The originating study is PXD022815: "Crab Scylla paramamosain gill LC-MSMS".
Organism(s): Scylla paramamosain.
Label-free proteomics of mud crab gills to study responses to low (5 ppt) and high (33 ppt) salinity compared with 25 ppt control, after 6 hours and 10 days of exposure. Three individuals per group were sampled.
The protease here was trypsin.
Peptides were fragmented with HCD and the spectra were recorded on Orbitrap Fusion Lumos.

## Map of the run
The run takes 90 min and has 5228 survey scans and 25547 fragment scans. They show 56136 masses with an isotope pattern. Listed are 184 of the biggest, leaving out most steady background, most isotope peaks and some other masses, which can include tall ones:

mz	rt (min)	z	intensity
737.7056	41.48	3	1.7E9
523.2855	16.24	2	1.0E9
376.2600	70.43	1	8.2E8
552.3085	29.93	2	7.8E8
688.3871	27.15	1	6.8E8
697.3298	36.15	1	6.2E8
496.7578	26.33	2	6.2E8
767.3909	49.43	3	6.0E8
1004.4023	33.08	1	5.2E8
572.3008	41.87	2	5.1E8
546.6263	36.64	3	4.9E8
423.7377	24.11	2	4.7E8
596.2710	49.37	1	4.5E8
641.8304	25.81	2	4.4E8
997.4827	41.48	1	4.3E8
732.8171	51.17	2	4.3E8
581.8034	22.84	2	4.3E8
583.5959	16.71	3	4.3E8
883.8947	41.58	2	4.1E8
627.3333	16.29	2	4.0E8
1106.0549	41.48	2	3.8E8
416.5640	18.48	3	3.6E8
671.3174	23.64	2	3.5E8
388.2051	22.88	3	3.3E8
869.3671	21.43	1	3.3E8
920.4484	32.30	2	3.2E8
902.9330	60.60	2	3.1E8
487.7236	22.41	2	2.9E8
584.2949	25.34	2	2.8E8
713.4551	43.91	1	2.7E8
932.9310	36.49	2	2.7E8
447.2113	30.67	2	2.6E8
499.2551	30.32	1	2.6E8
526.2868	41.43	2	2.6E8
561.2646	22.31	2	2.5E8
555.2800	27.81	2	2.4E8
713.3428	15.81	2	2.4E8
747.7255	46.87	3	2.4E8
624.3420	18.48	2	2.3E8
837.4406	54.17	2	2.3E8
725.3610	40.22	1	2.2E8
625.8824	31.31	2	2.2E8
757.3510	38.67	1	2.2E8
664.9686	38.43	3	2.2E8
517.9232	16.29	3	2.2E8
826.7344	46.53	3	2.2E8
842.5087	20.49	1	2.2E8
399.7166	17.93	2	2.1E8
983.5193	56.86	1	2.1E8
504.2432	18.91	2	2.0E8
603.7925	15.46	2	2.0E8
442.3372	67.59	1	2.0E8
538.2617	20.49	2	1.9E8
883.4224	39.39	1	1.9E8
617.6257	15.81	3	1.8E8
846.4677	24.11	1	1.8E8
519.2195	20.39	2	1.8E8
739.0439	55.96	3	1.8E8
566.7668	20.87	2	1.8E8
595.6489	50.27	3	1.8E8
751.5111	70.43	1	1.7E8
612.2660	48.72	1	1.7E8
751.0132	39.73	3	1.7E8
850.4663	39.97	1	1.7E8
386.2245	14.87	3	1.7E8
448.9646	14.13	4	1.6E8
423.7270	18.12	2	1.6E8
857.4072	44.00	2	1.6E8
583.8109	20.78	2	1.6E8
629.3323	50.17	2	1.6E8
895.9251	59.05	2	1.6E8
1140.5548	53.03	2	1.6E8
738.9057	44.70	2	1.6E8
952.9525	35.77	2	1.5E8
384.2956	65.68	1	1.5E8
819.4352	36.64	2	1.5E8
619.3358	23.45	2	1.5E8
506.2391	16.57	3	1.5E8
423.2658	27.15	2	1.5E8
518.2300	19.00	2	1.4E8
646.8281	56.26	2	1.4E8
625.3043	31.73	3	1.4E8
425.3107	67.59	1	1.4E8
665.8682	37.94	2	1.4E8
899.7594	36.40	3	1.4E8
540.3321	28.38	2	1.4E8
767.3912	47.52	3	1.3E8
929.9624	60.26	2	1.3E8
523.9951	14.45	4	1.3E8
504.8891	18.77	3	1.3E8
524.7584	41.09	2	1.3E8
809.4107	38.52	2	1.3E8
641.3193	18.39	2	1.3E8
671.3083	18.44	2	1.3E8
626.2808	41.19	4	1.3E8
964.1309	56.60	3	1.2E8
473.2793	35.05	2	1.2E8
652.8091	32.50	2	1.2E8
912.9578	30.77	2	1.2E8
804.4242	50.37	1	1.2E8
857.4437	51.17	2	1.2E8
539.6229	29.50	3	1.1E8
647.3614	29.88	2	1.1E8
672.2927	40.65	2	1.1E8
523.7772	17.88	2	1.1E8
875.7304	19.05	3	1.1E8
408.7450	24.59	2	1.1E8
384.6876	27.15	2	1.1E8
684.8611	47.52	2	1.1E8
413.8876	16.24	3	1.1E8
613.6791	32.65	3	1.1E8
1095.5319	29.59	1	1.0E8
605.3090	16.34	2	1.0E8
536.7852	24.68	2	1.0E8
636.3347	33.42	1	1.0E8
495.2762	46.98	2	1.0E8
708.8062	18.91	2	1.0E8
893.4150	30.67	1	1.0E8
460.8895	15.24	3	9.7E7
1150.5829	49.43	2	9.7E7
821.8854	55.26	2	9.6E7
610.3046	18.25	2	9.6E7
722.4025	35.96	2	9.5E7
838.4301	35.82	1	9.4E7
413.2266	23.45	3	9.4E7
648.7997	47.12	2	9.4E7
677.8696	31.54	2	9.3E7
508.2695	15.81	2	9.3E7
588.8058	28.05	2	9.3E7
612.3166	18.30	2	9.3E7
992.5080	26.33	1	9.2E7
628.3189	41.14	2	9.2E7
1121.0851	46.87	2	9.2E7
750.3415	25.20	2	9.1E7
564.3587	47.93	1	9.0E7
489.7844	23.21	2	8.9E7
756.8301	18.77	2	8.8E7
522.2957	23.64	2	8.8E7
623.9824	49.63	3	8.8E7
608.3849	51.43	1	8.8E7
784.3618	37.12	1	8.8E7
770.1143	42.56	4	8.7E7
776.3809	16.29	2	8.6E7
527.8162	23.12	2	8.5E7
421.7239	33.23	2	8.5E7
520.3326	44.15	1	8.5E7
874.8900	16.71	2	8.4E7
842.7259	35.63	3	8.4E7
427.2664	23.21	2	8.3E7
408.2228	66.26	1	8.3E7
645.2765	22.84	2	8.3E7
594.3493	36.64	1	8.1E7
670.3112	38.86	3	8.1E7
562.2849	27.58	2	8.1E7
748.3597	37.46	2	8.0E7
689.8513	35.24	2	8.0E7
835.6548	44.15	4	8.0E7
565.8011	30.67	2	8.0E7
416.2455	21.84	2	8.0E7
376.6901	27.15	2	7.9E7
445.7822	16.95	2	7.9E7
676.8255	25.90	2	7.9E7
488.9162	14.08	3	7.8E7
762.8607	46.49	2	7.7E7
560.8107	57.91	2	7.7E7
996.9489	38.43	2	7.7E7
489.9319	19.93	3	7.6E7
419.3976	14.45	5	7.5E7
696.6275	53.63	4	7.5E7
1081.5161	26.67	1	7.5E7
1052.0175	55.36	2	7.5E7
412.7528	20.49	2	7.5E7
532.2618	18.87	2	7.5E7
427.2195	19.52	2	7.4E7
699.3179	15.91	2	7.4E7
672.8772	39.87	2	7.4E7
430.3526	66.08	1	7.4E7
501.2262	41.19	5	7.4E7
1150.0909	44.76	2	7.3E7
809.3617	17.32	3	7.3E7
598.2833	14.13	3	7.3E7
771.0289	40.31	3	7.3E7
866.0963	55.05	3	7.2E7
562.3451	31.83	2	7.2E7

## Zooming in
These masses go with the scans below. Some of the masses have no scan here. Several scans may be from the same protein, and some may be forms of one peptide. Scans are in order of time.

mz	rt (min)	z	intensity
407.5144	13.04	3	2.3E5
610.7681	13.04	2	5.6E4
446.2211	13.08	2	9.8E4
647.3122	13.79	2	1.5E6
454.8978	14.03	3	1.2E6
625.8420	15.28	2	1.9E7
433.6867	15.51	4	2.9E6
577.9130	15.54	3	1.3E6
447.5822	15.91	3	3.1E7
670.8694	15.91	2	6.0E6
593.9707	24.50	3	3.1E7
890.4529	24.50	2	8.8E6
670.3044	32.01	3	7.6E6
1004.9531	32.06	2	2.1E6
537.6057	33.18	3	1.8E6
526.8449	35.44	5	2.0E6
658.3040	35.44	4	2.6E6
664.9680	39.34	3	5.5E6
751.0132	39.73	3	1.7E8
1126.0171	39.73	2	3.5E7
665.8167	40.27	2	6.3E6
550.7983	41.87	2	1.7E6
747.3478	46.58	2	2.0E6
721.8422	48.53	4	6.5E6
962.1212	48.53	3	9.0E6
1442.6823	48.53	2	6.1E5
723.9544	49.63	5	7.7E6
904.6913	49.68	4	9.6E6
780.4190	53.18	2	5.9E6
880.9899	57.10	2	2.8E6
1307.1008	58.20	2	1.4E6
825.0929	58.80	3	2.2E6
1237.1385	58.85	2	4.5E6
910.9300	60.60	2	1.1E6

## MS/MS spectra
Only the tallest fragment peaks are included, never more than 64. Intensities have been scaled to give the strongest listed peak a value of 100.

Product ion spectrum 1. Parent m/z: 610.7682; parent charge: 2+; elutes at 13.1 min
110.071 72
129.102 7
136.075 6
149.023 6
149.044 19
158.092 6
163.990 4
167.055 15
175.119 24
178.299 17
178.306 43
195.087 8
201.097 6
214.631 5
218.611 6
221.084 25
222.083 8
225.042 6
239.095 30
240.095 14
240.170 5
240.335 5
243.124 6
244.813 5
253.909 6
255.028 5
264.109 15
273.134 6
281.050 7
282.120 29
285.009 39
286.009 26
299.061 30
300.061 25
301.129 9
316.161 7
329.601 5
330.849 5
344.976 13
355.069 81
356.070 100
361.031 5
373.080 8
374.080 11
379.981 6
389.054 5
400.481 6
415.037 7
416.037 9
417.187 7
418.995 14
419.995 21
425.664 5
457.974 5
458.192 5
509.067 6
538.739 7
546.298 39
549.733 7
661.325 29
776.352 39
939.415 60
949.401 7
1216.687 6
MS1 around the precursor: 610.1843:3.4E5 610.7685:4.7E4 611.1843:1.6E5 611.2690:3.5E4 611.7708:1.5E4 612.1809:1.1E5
Identified fragments:
175.119  y1+ +R
546.298  y6+
661.325  y7+ +D
776.352  y8+ +D
939.415  y9+ +Y
538.739  y10++ +H
282.120  b3+ +SGH
158.092  y1-NH3+
316.161  y3-NH3+
264.109  b3-H2O+
110.071  immonium H
136.075  immonium Y
Assignment: SGHYDDGGVSAR, high
Source protein: Hemocyanin subunit 1 (A0A0U1ZVT9)

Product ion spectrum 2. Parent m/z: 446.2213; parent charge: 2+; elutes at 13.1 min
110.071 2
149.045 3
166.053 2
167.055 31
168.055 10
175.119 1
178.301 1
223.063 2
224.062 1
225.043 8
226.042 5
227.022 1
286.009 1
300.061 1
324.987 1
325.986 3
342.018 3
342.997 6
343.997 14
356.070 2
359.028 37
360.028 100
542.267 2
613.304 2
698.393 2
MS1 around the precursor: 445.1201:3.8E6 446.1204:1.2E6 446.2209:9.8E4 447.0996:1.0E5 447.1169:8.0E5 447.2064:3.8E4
Identified fragments:
166.053  y1+ +M(ox)
542.267  b4+
613.304  b5+ +A
Assignment: QRQEALM(ox), low
Source protein: Hemocyanin subunit 1 (A0A0U1ZVT9), if the peptide is right

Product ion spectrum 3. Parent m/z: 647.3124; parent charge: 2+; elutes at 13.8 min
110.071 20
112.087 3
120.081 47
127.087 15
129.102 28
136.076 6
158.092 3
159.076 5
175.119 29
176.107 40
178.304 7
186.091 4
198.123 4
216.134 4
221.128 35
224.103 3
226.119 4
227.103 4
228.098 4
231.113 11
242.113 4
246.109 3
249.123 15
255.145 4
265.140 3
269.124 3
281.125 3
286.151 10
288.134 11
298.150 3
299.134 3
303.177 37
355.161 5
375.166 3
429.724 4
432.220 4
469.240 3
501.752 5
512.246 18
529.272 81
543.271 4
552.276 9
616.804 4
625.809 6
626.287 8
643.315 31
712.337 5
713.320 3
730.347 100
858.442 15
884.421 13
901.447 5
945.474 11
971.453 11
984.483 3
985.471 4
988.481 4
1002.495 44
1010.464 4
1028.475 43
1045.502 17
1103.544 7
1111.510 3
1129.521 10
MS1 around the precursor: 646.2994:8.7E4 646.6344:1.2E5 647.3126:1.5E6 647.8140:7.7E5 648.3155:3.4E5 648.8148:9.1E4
Identified fragments: no assignments
Assignment: no reliable match

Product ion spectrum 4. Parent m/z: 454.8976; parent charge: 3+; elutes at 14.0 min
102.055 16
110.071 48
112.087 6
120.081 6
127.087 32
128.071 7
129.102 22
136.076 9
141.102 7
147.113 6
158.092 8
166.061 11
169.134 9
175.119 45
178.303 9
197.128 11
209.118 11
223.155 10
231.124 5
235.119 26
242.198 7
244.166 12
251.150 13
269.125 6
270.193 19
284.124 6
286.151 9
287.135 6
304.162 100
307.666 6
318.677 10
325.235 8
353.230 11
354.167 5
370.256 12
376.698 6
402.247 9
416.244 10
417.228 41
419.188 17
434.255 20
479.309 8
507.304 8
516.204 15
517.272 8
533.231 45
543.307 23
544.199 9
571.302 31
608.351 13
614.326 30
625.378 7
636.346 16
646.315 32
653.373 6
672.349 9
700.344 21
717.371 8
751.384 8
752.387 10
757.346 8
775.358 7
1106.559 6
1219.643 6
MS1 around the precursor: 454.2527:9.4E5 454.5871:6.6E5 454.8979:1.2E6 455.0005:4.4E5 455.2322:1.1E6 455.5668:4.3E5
Identified fragments: no assignments
Assignment: not identified

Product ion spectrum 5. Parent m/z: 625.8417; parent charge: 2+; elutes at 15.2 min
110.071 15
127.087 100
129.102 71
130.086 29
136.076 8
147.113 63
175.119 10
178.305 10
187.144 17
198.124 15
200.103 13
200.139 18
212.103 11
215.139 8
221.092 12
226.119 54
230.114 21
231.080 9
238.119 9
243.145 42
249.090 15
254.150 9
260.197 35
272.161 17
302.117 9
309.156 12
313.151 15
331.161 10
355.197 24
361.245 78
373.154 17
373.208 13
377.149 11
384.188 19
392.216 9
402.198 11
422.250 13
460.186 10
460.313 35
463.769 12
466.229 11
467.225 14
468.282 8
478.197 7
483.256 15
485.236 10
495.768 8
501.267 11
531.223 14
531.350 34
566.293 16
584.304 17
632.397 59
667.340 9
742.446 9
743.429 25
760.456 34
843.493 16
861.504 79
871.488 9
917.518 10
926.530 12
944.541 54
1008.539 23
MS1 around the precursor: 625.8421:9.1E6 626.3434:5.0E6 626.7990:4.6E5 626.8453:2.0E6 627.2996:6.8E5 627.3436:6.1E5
Identified fragments:
147.113  y1+ +K
260.197  y2+ +I
361.245  y3+ +T
460.313  y4+ +V
531.350  y5+ +A
632.397  y6+ +T
760.456  y7+ +Q
861.504  y8+ +T
1008.539  y9+ +M(ox)
243.145  b2+ +AK(carb)
129.102  y1-H2O+
130.086  y1-NH3+
742.446  y7-H2O+
743.429  y7-NH3+
843.493  y8-H2O+
422.250  y8-H2O++
944.541  y9-CH4SO+
495.768  y9-H2O++
226.119  b2-NH3+
373.154  b3-NH3+
187.144  internal TI-CO
212.103  internal TQ-H2O
215.139  internal TI
230.114  internal TQ
231.080  internal M(ox)T-H2O
249.090  internal M(ox)T
254.150  internal TAV-H2O
272.161  internal TAV
313.151  internal TQT-H2O
331.161  internal TQT
373.208  internal TAVT
377.149  internal M(ox)TQ
402.198  internal TQTA
478.197  internal M(ox)TQT
Assignment: AK(carb)M(ox)TQTAVTIK, fairly high
Source protein: Hemocyanin subunit 1 (A0A0U1ZVT9)

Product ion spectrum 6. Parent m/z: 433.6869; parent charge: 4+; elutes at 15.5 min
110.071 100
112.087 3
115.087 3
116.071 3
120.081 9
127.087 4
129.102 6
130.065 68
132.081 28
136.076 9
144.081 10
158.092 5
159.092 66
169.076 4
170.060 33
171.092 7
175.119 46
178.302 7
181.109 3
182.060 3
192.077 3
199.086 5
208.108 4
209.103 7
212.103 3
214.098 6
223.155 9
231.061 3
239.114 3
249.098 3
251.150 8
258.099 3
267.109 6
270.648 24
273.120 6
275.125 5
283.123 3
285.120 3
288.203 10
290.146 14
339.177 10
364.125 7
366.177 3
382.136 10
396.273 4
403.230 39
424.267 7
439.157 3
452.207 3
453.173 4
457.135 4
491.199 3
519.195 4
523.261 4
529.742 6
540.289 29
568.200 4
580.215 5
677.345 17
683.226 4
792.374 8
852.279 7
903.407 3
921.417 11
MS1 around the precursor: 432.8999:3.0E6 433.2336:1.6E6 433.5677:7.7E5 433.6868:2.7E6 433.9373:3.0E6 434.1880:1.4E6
Identified fragments:
175.119  y1+ +R
290.146  y2+ +D
403.230  y3+ +I
540.289  y4+ +H
270.648  y4++
677.345  y5+ +H
339.177  y5++
792.374  y6+ +D
921.417  y7+ +E
529.742  y8++ +H
158.092  y1-NH3+
273.120  y2-NH3+
523.261  y4-NH3+
903.407  y7-H2O+
452.207  y7-H2O++
519.195  b8-H2O++
181.109  internal AH-CO
209.103  internal AH
223.155  internal HI-CO
231.061  internal DD
239.114  internal HE-CO
249.098  internal HE-H2O
251.150  internal HI
267.109  internal HE
275.125  internal HH
364.125  internal HED-H2O
366.177  internal HID
382.136  internal HED
439.157  internal DDAH
453.173  internal DAHE
110.071  immonium H
112.087  immonium R-NH3
159.092  immonium W
Assignment: WWDDAHEDHHIDR, high
Source protein: Hemocyanin subunit 1 (A0A0U1ZVT9)

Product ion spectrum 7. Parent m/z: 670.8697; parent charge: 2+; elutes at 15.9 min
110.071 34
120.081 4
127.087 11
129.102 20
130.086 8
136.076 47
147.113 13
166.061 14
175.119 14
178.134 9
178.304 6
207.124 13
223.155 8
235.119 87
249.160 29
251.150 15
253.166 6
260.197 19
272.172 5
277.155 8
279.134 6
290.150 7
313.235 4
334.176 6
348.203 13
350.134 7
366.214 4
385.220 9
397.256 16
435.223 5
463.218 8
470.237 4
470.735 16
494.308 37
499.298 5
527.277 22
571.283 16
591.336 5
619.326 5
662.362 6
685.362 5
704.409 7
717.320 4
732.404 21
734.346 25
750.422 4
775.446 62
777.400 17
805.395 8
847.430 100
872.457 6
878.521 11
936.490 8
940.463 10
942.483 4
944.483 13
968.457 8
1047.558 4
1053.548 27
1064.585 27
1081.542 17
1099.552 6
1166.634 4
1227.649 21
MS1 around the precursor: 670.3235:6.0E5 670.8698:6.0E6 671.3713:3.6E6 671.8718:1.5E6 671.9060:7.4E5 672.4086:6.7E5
Identified fragments:
147.113  y1+ +K
260.197  y2+ +L
397.256  y3+ +H
494.308  y4+ +P
878.521  y7+ +IRD
1064.585  y9+ +GE
1227.649  y10+ +Y
277.155  b2+ +IY
334.176  b3+ +G
463.218  b4+ +E
732.404  b6+ +IR
847.430  b7+ +D
944.483  b8+ +P
1081.542  b9+ +H
129.102  y1-H2O+
130.086  y1-NH3+
1047.558  y9-NH3+
249.160  a2+
435.223  a4+
704.409  a6+
1053.548  a9+
662.362  precursor-NH3++
207.124  internal PH-CO
223.155  internal HL-CO
235.119  internal PH
251.150  internal HL
348.203  internal PHL
350.134  internal YGE
385.220  internal IRD
110.071  immonium H
136.076  immonium Y
Assignment: IYGEIRDPHLK, high
Source protein: a variant or close relative of Hemocyanin subunit 1 (A0A0U1ZVT9)

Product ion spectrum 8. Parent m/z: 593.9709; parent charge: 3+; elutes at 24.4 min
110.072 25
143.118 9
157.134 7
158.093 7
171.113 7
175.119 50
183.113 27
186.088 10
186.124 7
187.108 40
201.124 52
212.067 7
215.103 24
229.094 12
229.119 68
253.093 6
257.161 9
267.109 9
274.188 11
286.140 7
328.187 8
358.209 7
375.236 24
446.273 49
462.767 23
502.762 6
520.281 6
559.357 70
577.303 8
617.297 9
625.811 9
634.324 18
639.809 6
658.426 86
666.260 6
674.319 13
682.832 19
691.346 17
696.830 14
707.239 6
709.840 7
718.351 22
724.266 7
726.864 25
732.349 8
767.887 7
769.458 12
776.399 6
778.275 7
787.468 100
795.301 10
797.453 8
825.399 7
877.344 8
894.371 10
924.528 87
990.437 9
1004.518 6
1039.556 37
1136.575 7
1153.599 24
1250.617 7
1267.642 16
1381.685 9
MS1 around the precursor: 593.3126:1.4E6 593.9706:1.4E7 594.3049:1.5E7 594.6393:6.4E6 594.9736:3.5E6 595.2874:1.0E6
Identified fragments:
175.119  y1+ +R
274.188  y2+ +V
375.236  y3+ +T
446.273  y4+ +A
559.357  y5+ +L
658.426  y6+ +V
787.468  y7+ +E
924.528  y8+ +H
462.767  y8++
1039.556  y9+ +D
520.281  y9++
1153.599  y10+ +N
577.303  y10++
1267.642  y11+ +N
634.324  y11++
1381.685  y12+ +N
691.346  y12++
726.864  y13++ +A
776.399  y14++ +V
229.119  b2+ +ID
328.187  b3+ +V
158.093  y1-NH3+
257.161  y2-NH3+
358.209  y3-NH3+
769.458  y7-H2O+
1136.575  y10-NH3+
1250.617  y11-NH3+
625.811  y11-NH3++
682.832  y12-NH3++
718.351  y13-NH3++
767.887  y14-NH3++
825.399  y15-NH3++
201.124  a2+
143.118  internal VA-CO
171.113  internal VA
186.088  internal AN
187.108  internal DV-CO
215.103  internal DV
229.094  internal NN
253.093  internal DH
267.109  internal HE
286.140  internal DVA
110.072  immonium H
Assignment: IDVANNNDHEVLATVR, high
Source protein: a variant or close relative of Hemocyanin subunit 1 (A0A0U1ZVT9)

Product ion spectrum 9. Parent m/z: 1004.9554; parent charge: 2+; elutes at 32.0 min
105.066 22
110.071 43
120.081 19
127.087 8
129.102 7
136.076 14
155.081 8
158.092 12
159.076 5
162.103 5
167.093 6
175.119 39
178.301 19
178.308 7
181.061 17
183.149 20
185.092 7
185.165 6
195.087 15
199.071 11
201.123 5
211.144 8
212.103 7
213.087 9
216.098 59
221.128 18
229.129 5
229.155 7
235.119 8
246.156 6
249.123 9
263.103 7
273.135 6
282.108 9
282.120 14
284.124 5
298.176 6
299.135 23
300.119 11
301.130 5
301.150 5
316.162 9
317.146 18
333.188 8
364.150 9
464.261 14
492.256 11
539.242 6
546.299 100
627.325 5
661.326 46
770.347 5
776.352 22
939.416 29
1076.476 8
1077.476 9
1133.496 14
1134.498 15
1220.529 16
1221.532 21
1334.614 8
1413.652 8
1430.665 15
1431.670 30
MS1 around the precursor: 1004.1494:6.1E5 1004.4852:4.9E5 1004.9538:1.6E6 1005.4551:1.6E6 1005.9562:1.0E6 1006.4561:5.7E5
Against scan 1, the neutral mass is about 788.37 Da heavier. Recurring here: that scan's y1+, y6+, y7+, y8+ and y9+.
Identified fragments:
175.119  y1+ +R
246.156  y2+ +A
333.188  y3+ +S
546.299  y6+ +GGV
661.326  y7+ +D
776.352  y8+ +D
939.416  y9+ +Y
1076.476  y10+ +H
1133.496  y11+ +G
1220.529  y12+ +S
1430.665  y14+ +PL
216.098  b2+ +SQ
317.146  b3+ +T
158.092  y1-NH3+
229.129  y2-NH3+
316.162  y3-NH3+
199.071  b2-NH3+
299.135  b3-H2O+
300.119  b3-NH3+
159.076  internal SA
167.093  internal GH-CO
183.149  internal PL-CO
185.092  internal DP-CO
195.087  internal GH
201.123  internal LS
211.144  internal PL
213.087  internal DP
221.128  internal TF-CO
249.123  internal TF
263.103  internal FD
273.135  internal HY-CO
282.120  internal SGH
298.176  internal PLS
301.130  internal HY
301.150  internal GGVS
364.150  internal TFD
492.256  internal PLSGH
110.071  immonium H
120.081  immonium F
136.076  immonium Y
1077.476  y10+ isotope
1134.498  y11+ isotope
1221.532  y12+ isotope
Assignment: SQTFDPLSGHYDDGGVSAR, high
Source protein: Hemocyanin subunit 1 (A0A0U1ZVT9)

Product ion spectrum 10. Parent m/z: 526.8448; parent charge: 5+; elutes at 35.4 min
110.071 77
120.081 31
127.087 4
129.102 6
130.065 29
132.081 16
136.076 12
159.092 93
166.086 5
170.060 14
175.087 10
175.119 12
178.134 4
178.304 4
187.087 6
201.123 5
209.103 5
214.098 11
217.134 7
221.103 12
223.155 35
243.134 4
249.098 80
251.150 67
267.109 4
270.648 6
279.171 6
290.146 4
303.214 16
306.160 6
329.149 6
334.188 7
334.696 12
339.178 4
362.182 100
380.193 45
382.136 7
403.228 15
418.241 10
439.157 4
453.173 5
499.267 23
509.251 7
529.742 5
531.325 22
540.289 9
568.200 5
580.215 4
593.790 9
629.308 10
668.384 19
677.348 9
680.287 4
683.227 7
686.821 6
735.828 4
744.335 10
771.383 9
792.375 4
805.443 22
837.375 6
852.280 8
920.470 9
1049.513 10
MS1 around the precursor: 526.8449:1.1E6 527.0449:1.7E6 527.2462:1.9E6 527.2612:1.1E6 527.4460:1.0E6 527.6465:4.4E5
Identified fragments:
303.214  y2+ +RK
418.241  y3+ +D
531.325  y4+ +I
668.384  y5+ +H
334.696  y5++
805.443  y6+ +H
403.228  y6++
920.470  y7+ +D
1049.513  y8+ +E
593.790  y9++ +H
629.308  y10++ +A
686.821  y11++ +D
744.335  y12++ +D
837.375  y13++ +W
251.150  b2+ +HL
380.193  b3+ +E
771.383  b6+ +FPF
129.102  y1-H2O+
735.828  y12-NH3++
362.182  b3-H2O+
509.251  b4-H2O+
223.155  a2+
209.103  internal AH
243.134  internal LE
249.098  internal HE-H2O
267.109  internal HE
382.136  internal HED
439.157  internal DDAH
453.173  internal DAHE
110.071  immonium H
120.081  immonium F
159.092  immonium W
Assignment: HLEFPFWWDDAHEDHHIDRK, high
Source protein: Hemocyanin subunit 1 (A0A0U1ZVT9)

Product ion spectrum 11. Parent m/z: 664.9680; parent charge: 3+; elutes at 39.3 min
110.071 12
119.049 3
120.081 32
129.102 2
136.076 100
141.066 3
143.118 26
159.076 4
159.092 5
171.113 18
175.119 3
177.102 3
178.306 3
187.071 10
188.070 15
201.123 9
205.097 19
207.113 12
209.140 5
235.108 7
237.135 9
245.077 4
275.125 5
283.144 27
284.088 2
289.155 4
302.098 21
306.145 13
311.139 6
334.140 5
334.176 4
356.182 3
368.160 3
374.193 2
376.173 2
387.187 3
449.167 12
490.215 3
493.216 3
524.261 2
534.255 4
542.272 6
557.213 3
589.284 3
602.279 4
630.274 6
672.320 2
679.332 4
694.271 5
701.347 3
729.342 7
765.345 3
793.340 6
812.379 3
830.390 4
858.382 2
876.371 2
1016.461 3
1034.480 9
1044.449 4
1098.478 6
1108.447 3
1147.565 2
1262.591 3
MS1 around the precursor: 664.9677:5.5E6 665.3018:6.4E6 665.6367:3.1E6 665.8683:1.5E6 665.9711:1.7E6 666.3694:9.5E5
Identified fragments:
205.097  y1+ +W
306.145  y2+ +T
542.272  y4+ +HV
679.332  y5+ +H
1098.478  y9+
171.113  b2+ +VA
334.176  b3+ +Y
524.261  y4-H2O+
1034.480  y9-CH4SO+
1147.565  y10-CH4SO+
1262.591  y11-CH4SO+
143.118  a2+
159.076  internal GE-CO
187.071  internal GE
201.123  internal VT
207.113  internal AY-CO
209.140  internal HV-CO
235.108  internal AY
237.135  internal HV
245.077  internal ED
275.125  internal HH
283.144  internal YF-CO
284.088  internal GED-H2O
302.098  internal GED
311.139  internal YF
334.140  internal FGE
368.160  internal YFG
374.193  internal HHV
376.173  internal THH
449.167  internal FGED
490.215  internal NTHH
110.071  immonium H
120.081  immonium F
136.076  immonium Y
159.092  immonium W
Assignment: VAYFGEDIGM(ox)NTHHVTW, fairly high
Source protein: Hemocyanin subunit 1 (A0A0U1ZVT9)

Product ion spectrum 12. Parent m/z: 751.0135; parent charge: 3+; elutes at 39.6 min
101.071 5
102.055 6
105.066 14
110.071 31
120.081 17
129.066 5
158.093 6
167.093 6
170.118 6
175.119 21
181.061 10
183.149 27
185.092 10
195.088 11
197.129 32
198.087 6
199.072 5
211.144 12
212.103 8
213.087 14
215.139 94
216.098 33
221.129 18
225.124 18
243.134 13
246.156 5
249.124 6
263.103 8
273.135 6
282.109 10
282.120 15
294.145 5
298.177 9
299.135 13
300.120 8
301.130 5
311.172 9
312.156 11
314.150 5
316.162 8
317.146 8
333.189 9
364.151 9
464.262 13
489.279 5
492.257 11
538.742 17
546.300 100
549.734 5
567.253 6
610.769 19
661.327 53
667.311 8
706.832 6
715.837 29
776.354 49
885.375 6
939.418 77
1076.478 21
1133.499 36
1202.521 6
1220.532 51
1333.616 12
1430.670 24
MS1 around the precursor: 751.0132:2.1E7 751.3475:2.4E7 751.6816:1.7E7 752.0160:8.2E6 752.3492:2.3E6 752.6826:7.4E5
Compared with scan 9, the neutral mass is about 242.12 Da heavier. The peaks in common include scan 9's y6+, y7+, y8+, y9+, y10+, y11+, y12+ and y14+.
Identified fragments:
175.119  y1+ +R
246.156  y2+ +A
333.189  y3+ +S
489.279  y5+ +GV
546.300  y6+ +G
661.327  y7+ +D
776.354  y8+ +D
939.418  y9+ +Y
1076.478  y10+ +H
538.742  y10++
1133.499  y11+ +G
567.253  y11++
1220.532  y12+ +S
610.769  y12++
1333.616  y13+ +L
667.311  y13++
1430.670  y14+ +P
715.837  y14++
243.134  b2+ +EL
158.093  y1-NH3+
316.162  y3-NH3+
1202.521  y12-H2O+
706.832  y14-H2O++
225.124  b2-H2O+
312.156  b3-H2O+
102.055  a1+
215.139  a2+
167.093  internal GH-CO
183.149  internal PL-CO
185.092  internal DP-CO
195.088  internal GH
198.087  internal SQ-H2O
211.144  internal PL
213.087  internal DP
216.098  internal SQ
221.129  internal TF-CO
249.124  internal TF
263.103  internal FD
273.135  internal HY-CO
282.120  internal SGH
298.177  internal PLS
299.135  internal SQT-H2O
301.130  internal HY
317.146  internal SQT
364.151  internal TFD
492.257  internal PLSGH
101.071  immonium Q
110.071  immonium H
120.081  immonium F
Assignment: ELSQTFDPLSGHYDDGGVSAR, high
Source protein: Hemocyanin subunit 1 (A0A0U1ZVT9)

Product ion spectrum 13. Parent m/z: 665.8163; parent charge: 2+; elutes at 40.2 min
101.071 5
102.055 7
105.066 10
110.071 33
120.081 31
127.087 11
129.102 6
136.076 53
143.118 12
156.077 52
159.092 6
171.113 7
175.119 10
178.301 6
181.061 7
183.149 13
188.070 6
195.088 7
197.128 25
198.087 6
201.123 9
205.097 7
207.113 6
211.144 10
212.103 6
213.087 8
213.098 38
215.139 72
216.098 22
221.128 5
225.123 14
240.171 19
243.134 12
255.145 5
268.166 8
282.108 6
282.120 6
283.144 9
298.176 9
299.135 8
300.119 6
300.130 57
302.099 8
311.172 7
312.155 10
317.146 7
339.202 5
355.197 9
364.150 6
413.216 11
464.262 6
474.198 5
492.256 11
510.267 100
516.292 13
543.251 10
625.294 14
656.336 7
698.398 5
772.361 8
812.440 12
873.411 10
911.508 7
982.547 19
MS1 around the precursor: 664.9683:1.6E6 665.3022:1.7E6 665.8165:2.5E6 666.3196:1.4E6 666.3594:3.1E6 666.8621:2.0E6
Compared with scan 12, the neutral mass is about 920.40 Da lighter. Shared peaks include scan 12's b2+. Moved by the same mass: scan 12's y10+ to 156.077 (y1+ here), y11+ to 213.098 (y2+ here), y12+ to 300.130 (y3+ here), y13+ to 413.216 (y4+ here), y14+ to 510.267 (y5+ here).
Identified fragments:
156.077  y1+ +H
213.098  y2+ +G
300.130  y3+ +S
413.216  y4+ +L
510.267  y5+ +P
625.294  y6+ +D
772.361  y7+ +F
873.411  y8+ +T
243.134  b2+ +EL
195.088  y2-H2O+
282.120  y3-H2O+
492.256  y5-H2O+
225.123  b2-H2O+
312.155  b3-H2O+
102.055  a1+
215.139  a2+
183.149  internal PL-CO
198.087  internal SQ-H2O
201.123  internal LS
211.144  internal PL
213.087  internal DP
216.098  internal SQ
298.176  internal PLS
299.135  internal SQT-H2O
317.146  internal SQT
355.197  internal PLSG
364.150  internal TFD
101.071  immonium Q
110.071  immonium H
120.081  immonium F
Assignment: ELSQTFDPLSGH, high
Source protein: Hemocyanin subunit 1 (A0A0U1ZVT9)

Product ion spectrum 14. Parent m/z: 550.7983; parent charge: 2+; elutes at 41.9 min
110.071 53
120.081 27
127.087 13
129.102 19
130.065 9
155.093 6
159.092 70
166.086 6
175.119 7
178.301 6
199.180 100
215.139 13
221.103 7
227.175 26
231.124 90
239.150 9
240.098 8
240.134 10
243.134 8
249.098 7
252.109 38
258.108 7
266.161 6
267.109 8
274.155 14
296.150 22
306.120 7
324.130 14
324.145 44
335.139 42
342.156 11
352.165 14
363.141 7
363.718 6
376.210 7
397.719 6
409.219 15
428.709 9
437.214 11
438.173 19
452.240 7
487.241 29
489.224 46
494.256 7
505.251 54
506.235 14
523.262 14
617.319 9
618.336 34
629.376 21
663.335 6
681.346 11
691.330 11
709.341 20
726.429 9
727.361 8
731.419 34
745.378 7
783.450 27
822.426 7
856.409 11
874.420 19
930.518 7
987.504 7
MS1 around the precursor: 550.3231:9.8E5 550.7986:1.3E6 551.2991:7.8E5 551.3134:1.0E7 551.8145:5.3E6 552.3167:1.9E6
Identified fragments:
166.086  y1+ +F
352.165  y2+ +W
489.224  y3+ +H
617.319  y4+ +K
745.378  y5+ +Q
874.420  y6+ +E
987.504  y7+ +L
494.256  y7++
227.175  b2+ +LL
856.409  y6-H2O+
428.709  y6-H2O++
731.419  b6-H2O+
199.180  a2+
452.240  internal KHW
523.262  internal EQKH
110.071  immonium H
120.081  immonium F
159.092  immonium W
Assignment: LLEQKHWF, high
Source protein: Hemocyanin subunit 1 (A0A0U1ZVT9)

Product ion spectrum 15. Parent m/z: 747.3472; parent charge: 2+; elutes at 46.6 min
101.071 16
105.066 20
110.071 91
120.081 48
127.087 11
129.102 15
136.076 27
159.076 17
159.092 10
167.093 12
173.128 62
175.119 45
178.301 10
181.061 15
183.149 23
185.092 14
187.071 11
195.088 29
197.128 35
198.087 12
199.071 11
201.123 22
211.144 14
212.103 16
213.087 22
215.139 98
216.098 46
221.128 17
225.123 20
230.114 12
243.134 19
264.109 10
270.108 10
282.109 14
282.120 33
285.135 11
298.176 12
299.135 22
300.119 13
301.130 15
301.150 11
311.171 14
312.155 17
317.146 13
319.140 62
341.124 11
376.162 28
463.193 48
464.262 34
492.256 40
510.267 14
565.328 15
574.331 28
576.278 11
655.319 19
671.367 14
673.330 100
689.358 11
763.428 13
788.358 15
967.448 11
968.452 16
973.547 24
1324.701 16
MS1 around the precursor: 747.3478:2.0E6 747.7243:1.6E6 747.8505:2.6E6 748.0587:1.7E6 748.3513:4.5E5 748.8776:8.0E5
Compared with scan 13, the neutral mass is about 163.06 Da heavier. Shared peaks include that scan's b2+. Shifted by that mass: scan 13's y1+ to 319.140 (y2+ here), y2+ to 376.162 (y3+ here), y3+ to 463.193 (y4+ here), y4+ to 576.278 (y5+ here), y5+ to 673.330 (y6+ here).
Identified fragments:
319.140  y2+ +HY
376.162  y3+ +G
463.193  y4+ +S
576.278  y5+ +L
673.330  y6+ +P
788.358  y7+ +D
243.134  b2+ +EL
301.130  y2-H2O+
655.319  y6-H2O+
225.123  b2-H2O+
312.155  b3-H2O+
215.139  a2+
264.109  internal SGH-H2O
282.120  internal SGH
298.176  internal PLS
299.135  internal SQT-H2O
317.146  internal SQT
492.256  internal PLSGH
101.071  immonium Q
110.071  immonium H
120.081  immonium F
136.076  immonium Y
Assignment: ELSQTFDPLSGHY, high
Source protein: Hemocyanin subunit 1 (A0A0U1ZVT9)

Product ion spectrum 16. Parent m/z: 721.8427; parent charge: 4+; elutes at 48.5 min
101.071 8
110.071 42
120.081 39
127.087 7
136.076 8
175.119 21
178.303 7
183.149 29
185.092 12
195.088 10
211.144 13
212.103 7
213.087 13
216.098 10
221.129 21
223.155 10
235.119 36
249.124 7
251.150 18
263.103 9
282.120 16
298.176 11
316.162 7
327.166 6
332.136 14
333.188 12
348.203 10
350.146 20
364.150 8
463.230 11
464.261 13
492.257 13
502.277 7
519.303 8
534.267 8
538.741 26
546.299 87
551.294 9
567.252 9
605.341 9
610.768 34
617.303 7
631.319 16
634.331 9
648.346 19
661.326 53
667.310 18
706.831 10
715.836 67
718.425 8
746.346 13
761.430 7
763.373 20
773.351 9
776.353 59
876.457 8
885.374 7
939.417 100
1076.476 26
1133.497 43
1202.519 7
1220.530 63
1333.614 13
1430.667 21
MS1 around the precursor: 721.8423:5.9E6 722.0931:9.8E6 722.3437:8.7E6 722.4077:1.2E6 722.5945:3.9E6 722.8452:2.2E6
Compared with scan 12, this peptide measures about 633.32 Da heavier. Shared peaks include that scan's y11+, y11++, y12+, y12++, y13+, y13++, y14+ and y14++. Shifted by that mass: scan 12's b2+ to 876.457 (b7+ here).
Identified fragments:
175.119  y1+ +R
333.188  y3+ +SA
546.299  y6+ +GGV
661.326  y7+ +D
776.353  y8+ +D
939.417  y9+ +Y
1076.476  y10+ +H
538.741  y10++
1133.497  y11+ +G
567.252  y11++
1220.530  y12+ +S
610.768  y12++
1333.614  y13+ +L
667.310  y13++
1430.667  y14+ +P
715.836  y14++
773.351  y15++ +D
213.087  b2+ +DP
350.146  b3+ +H
463.230  b4+ +L
634.331  b5+ +K(carb)
763.373  b6+ +E
876.457  b7+ +L
316.162  y3-NH3+
1202.519  y12-H2O+
706.831  y14-H2O++
332.136  b3-H2O+
617.303  b5-NH3+
746.346  b6-NH3+
185.092  a2+
183.149  internal PL-CO
195.088  internal GH
211.144  internal PL
216.098  internal SQ
221.129  internal TF-CO
223.155  internal HL-CO
235.119  internal PH
249.124  internal TF
251.150  internal HL
263.103  internal FD
282.120  internal SGH
298.176  internal PLS
348.203  internal PHL
364.150  internal TFD
492.257  internal PLSGH
519.303  internal PHLK(carb)
551.294  internal HLK(carb)E
648.346  internal PHLK(carb)E
761.430  internal PHLK(carb)EL
101.071  immonium Q
110.071  immonium H
120.081  immonium F
136.076  immonium Y
Assignment: DPHLK(carb)ELSQTFDPLSGHYDDGGVSAR, fairly high
Source protein: Hemocyanin subunit 1 (A0A0U1ZVT9)

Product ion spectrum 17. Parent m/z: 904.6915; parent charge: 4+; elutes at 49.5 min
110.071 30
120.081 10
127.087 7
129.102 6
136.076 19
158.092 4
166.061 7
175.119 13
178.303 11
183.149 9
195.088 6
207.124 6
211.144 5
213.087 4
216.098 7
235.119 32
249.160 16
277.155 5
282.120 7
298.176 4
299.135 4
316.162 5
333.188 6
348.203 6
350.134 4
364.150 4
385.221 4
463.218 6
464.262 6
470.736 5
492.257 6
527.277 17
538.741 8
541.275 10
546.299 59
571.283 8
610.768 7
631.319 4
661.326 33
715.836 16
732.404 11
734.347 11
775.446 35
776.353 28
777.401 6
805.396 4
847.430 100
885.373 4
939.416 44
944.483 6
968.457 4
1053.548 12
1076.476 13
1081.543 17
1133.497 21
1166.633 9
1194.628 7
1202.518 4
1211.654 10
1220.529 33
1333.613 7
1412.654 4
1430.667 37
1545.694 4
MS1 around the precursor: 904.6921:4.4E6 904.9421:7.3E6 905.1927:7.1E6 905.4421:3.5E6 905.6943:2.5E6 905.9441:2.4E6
Identified fragments: no assignments
Assignment: no peptide assigned

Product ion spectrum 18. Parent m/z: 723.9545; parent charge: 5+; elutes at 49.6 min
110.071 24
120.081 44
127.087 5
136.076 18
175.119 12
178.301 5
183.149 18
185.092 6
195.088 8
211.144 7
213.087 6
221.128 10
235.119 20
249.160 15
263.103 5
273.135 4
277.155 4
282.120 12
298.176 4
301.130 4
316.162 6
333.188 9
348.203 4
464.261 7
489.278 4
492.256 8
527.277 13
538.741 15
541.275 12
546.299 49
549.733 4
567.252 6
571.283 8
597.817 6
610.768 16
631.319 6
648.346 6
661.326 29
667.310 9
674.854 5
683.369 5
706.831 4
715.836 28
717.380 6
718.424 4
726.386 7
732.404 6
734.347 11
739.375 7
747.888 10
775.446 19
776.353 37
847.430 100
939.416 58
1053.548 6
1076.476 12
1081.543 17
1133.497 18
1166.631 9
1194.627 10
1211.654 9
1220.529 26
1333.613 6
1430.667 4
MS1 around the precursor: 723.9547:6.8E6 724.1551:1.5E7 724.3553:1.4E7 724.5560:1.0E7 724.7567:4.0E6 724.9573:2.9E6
Identified fragments: no assignments
Assignment: no confident match

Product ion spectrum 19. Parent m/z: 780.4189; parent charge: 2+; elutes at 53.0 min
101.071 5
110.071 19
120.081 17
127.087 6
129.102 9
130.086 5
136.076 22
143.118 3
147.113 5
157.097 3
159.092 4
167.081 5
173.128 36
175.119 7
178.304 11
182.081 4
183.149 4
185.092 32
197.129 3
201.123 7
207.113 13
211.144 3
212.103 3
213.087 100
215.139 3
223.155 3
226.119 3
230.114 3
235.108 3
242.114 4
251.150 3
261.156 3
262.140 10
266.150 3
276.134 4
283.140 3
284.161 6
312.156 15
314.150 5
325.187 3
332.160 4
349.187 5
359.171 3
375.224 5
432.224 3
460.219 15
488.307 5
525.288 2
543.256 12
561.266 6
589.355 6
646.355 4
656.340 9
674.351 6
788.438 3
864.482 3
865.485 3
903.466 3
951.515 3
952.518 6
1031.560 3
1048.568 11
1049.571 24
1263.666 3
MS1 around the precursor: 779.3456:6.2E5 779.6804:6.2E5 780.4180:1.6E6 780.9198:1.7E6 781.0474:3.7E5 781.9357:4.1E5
Identified fragments:
147.113  y1+ +K
262.140  y2+ +D
375.224  y3+ +I
488.307  y4+ +L
589.355  y5+ +T
864.482  y7+ +FQ
951.515  y8+ +S
1048.568  y9+ +P
201.123  b2+ +TV
129.102  y1-H2O+
130.086  y1-NH3+
173.128  a2+
266.150  internal VPS-H2O
284.161  internal VPS
312.156  internal VPD
314.150  internal PSF-H2O
332.160  internal PSF
460.219  internal PSFQ
561.266  internal PSFQT
674.351  internal PSFQTL
101.071  immonium Q
120.081  immonium F
Assignment: TVPDVPSFQTLIDK, high
Source protein: a variant or close relative of Hemocyanin subunit 1 (A0A0U1ZVT9)

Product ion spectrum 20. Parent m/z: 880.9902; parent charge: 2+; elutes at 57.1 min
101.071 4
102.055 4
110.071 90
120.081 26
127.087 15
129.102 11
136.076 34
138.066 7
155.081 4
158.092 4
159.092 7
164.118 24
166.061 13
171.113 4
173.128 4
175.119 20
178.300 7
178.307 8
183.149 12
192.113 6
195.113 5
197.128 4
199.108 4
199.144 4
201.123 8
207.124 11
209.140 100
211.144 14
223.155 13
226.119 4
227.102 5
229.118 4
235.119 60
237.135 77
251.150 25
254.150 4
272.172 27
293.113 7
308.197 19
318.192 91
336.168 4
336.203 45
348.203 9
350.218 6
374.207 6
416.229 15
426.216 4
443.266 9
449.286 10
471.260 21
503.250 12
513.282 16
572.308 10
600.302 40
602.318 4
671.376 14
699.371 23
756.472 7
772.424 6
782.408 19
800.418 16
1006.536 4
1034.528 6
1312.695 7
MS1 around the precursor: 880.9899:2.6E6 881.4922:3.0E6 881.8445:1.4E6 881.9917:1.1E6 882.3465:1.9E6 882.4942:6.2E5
Identified fragments:
416.229  y3+ +HLF
513.282  y4+ +P
503.250  y8++
1312.695  y11+ +PPL
237.135  b2+ +HV
336.203  b3+ +V
449.286  b4+ +L
756.472  b7+ +PPL
318.192  b3-H2O+
209.140  a2+
171.113  internal TP-CO
173.128  internal VT-CO
183.149  internal LP-CO
195.113  internal PP
199.108  internal TP
199.144  internal VV
201.123  internal VT
207.124  internal PH-CO
211.144  internal LP
223.155  internal HL-CO
229.118  internal EV
235.119  internal PH
251.150  internal HL
293.113  internal YE
308.197  internal LPP
336.168  internal TPH
348.203  internal PHL
374.207  internal PLY
471.260  internal PPLY
600.302  internal PPLYE
602.318  internal PLYEV
699.371  internal PPLYEV
102.055  immonium E
110.071  immonium H
120.081  immonium F
136.076  immonium Y
Assignment: HVVLPPLYEVTPHLF, low
Source protein: Hemocyanin subunit 1 (A0A0U1ZVT9), if the peptide is right

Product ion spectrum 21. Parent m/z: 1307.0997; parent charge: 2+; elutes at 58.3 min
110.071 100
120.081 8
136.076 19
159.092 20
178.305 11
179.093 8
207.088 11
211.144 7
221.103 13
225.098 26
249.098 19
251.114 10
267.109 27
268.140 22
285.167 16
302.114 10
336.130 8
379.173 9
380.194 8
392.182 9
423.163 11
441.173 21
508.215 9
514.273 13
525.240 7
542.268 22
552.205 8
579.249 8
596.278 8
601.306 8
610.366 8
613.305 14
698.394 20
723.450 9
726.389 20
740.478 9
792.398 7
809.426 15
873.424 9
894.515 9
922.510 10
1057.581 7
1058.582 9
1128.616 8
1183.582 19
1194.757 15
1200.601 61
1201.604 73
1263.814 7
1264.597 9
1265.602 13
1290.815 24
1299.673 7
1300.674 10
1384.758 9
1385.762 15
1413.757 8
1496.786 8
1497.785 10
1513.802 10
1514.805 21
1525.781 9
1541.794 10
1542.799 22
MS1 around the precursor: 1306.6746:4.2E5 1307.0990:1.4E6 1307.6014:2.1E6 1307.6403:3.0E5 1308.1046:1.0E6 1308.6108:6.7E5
Identified fragments:
285.167  b2+ +QR
542.268  b4+ +QE
613.305  b5+ +A
726.389  b6+ +L
873.424  b7+ +M(ox)
1264.597  b10+ +LYD
268.140  b2-NH3+
525.240  b4-NH3+
596.278  b5-NH3+
809.426  b7-CH4SO+
922.510  b8-CH4SO+
1200.601  b10-CH4SO+
1299.673  b11-CH4SO+
1541.794  b13-CH4SO+
514.273  a4+
698.394  a6+
380.194  internal LEH
392.182  internal LYD
441.173  internal HSTD
110.071  immonium H
120.081  immonium F
136.076  immonium Y
159.092  immonium W
1201.604  b10-CH4SO+ isotope
1265.602  b10+ isotope
1300.674  b11-CH4SO+ isotope
Assignment: QRQEALM(ox)LYDVLEHSTDWDTF, medium
Source protein: Hemocyanin subunit 1 (A0A0U1ZVT9), if the peptide is right

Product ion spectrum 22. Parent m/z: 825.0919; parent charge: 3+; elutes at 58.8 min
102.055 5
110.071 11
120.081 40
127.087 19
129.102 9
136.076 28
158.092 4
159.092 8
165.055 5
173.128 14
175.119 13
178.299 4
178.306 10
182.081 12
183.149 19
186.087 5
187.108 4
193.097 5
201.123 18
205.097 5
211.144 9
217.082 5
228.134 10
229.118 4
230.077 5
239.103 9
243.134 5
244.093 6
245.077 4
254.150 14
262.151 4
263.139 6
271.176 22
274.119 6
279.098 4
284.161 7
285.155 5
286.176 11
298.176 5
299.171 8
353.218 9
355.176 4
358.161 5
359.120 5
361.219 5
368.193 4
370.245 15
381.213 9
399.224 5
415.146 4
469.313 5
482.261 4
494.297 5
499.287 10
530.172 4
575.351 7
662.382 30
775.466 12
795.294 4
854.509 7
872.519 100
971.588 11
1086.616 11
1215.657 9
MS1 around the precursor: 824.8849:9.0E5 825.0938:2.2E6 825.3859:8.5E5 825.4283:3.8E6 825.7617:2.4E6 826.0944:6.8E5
Identified fragments:
175.119  y1+ +R
262.151  y2+ +S
361.219  y3+ +V
575.351  y5+ +TI
662.382  y6+ +S
775.466  y7+ +I
872.519  y8+ +P
971.588  y9+ +V
1086.616  y10+ +D
1215.657  y11+ +E
201.123  b2+ +SL
499.287  b5+ +INA
158.092  y1-NH3+
854.509  y8-H2O+
482.261  b5-NH3+
173.128  a2+
285.155  internal NAV
298.176  internal PIS
299.171  internal INA
358.161  internal DIE
399.224  internal PIST
102.055  immonium E
Assignment: SLINAVDDTTDIEDVPISTIVSR, high
Source protein: a variant or close relative of Hemocyanin subunit 1 (A0A0U1ZVT9)

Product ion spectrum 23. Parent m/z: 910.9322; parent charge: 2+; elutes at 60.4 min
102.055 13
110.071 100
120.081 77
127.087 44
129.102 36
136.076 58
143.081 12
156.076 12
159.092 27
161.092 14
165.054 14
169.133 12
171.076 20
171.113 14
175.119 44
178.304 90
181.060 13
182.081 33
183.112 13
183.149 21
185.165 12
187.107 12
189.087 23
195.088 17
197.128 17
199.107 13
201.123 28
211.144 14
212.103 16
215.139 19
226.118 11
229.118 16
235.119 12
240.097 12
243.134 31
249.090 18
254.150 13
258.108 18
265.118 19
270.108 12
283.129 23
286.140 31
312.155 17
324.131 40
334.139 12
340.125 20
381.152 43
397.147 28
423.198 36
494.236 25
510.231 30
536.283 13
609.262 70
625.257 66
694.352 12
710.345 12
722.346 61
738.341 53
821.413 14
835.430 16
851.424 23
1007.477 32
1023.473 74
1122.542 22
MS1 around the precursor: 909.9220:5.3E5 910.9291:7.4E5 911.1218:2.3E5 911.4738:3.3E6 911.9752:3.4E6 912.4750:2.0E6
Identified fragments:
182.081  y1+ +Y
283.129  y2+ +T
340.125  b3+ +DSH
397.147  b4+ +G
510.231  b5+ +I
625.257  b6+ +D
738.341  b7+ +I
851.424  b8+ +L
1023.473  b10+ +GD
1122.542  b11+ +V
265.118  y2-H2O+
710.345  a7+
286.140  internal GID
423.198  internal HGID
102.055  immonium E
110.071  immonium H
136.076  immonium Y
Assignment: DSHGIDILGDVIESSTY, high
Source protein: a variant or close relative of Hemocyanin subunit 1 (A0A0U1ZVT9)

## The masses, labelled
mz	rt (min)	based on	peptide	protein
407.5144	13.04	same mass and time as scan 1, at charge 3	SGHYDDGGVSAR	Hemocyanin subunit 1 (A0A0U1ZVT9)
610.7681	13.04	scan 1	SGHYDDGGVSAR	Hemocyanin subunit 1 (A0A0U1ZVT9)
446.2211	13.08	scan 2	QRQEALM(ox) (uncertain)	Hemocyanin subunit 1 (A0A0U1ZVT9), if the peptide is right
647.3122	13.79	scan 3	unlabelled	-
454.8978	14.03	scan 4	unlabelled	-
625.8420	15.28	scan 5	AK(carb)M(ox)TQTAVTIK	Hemocyanin subunit 1 (A0A0U1ZVT9)
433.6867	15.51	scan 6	WWDDAHEDHHIDR	Hemocyanin subunit 1 (A0A0U1ZVT9)
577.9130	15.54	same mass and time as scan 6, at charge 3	WWDDAHEDHHIDR	Hemocyanin subunit 1 (A0A0U1ZVT9)
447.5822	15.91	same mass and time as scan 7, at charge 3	IYGEIRDPHLK	a variant or close relative of Hemocyanin subunit 1 (A0A0U1ZVT9)
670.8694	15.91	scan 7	IYGEIRDPHLK	a variant or close relative of Hemocyanin subunit 1 (A0A0U1ZVT9)
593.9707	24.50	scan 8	IDVANNNDHEVLATVR	a variant or close relative of Hemocyanin subunit 1 (A0A0U1ZVT9)
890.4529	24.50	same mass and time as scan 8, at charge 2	IDVANNNDHEVLATVR	a variant or close relative of Hemocyanin subunit 1 (A0A0U1ZVT9)
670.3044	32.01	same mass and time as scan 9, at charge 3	SQTFDPLSGHYDDGGVSAR	Hemocyanin subunit 1 (A0A0U1ZVT9)
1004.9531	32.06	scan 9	SQTFDPLSGHYDDGGVSAR	Hemocyanin subunit 1 (A0A0U1ZVT9)
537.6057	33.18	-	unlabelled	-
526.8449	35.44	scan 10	HLEFPFWWDDAHEDHHIDRK	Hemocyanin subunit 1 (A0A0U1ZVT9)
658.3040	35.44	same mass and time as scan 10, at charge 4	HLEFPFWWDDAHEDHHIDRK	Hemocyanin subunit 1 (A0A0U1ZVT9)
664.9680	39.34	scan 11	VAYFGEDIGM(ox)NTHHVTW	Hemocyanin subunit 1 (A0A0U1ZVT9)
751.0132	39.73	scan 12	ELSQTFDPLSGHYDDGGVSAR	Hemocyanin subunit 1 (A0A0U1ZVT9)
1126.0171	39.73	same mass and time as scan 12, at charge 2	ELSQTFDPLSGHYDDGGVSAR	Hemocyanin subunit 1 (A0A0U1ZVT9)
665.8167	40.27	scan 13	ELSQTFDPLSGH	Hemocyanin subunit 1 (A0A0U1ZVT9)
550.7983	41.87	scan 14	LLEQKHWF	Hemocyanin subunit 1 (A0A0U1ZVT9)
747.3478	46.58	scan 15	ELSQTFDPLSGHY	Hemocyanin subunit 1 (A0A0U1ZVT9)
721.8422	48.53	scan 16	DPHLK(carb)ELSQTFDPLSGHYDDGGVSAR	Hemocyanin subunit 1 (A0A0U1ZVT9)
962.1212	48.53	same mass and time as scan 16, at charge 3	DPHLK(carb)ELSQTFDPLSGHYDDGGVSAR	Hemocyanin subunit 1 (A0A0U1ZVT9)
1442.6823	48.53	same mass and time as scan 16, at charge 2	DPHLK(carb)ELSQTFDPLSGHYDDGGVSAR	Hemocyanin subunit 1 (A0A0U1ZVT9)
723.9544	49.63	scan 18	unlabelled	-
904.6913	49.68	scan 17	unlabelled	-
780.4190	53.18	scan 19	TVPDVPSFQTLIDK	a variant or close relative of Hemocyanin subunit 1 (A0A0U1ZVT9)
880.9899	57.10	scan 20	HVVLPPLYEVTPHLF (only a guess)	Hemocyanin subunit 1 (A0A0U1ZVT9), if the peptide is right
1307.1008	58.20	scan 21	QRQEALM(ox)LYDVLEHSTDWDTF (uncertain)	Hemocyanin subunit 1 (A0A0U1ZVT9), if the peptide is right
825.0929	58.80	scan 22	SLINAVDDTTDIEDVPISTIVSR	a variant or close relative of Hemocyanin subunit 1 (A0A0U1ZVT9)
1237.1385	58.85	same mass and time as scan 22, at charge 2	SLINAVDDTTDIEDVPISTIVSR	a variant or close relative of Hemocyanin subunit 1 (A0A0U1ZVT9)
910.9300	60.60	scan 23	DSHGIDILGDVIESSTY	a variant or close relative of Hemocyanin subunit 1 (A0A0U1ZVT9)

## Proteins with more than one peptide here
- Scans 1, 5, 6, 7, 8, 9, 10, 11, 12, 13, 14, 15, 16, 19, 22 and 23: 16 peptides of Hemocyanin subunit 1 (A0A0U1ZVT9) or of its close relatives. Scans 2, 20 and 21 may belong here too.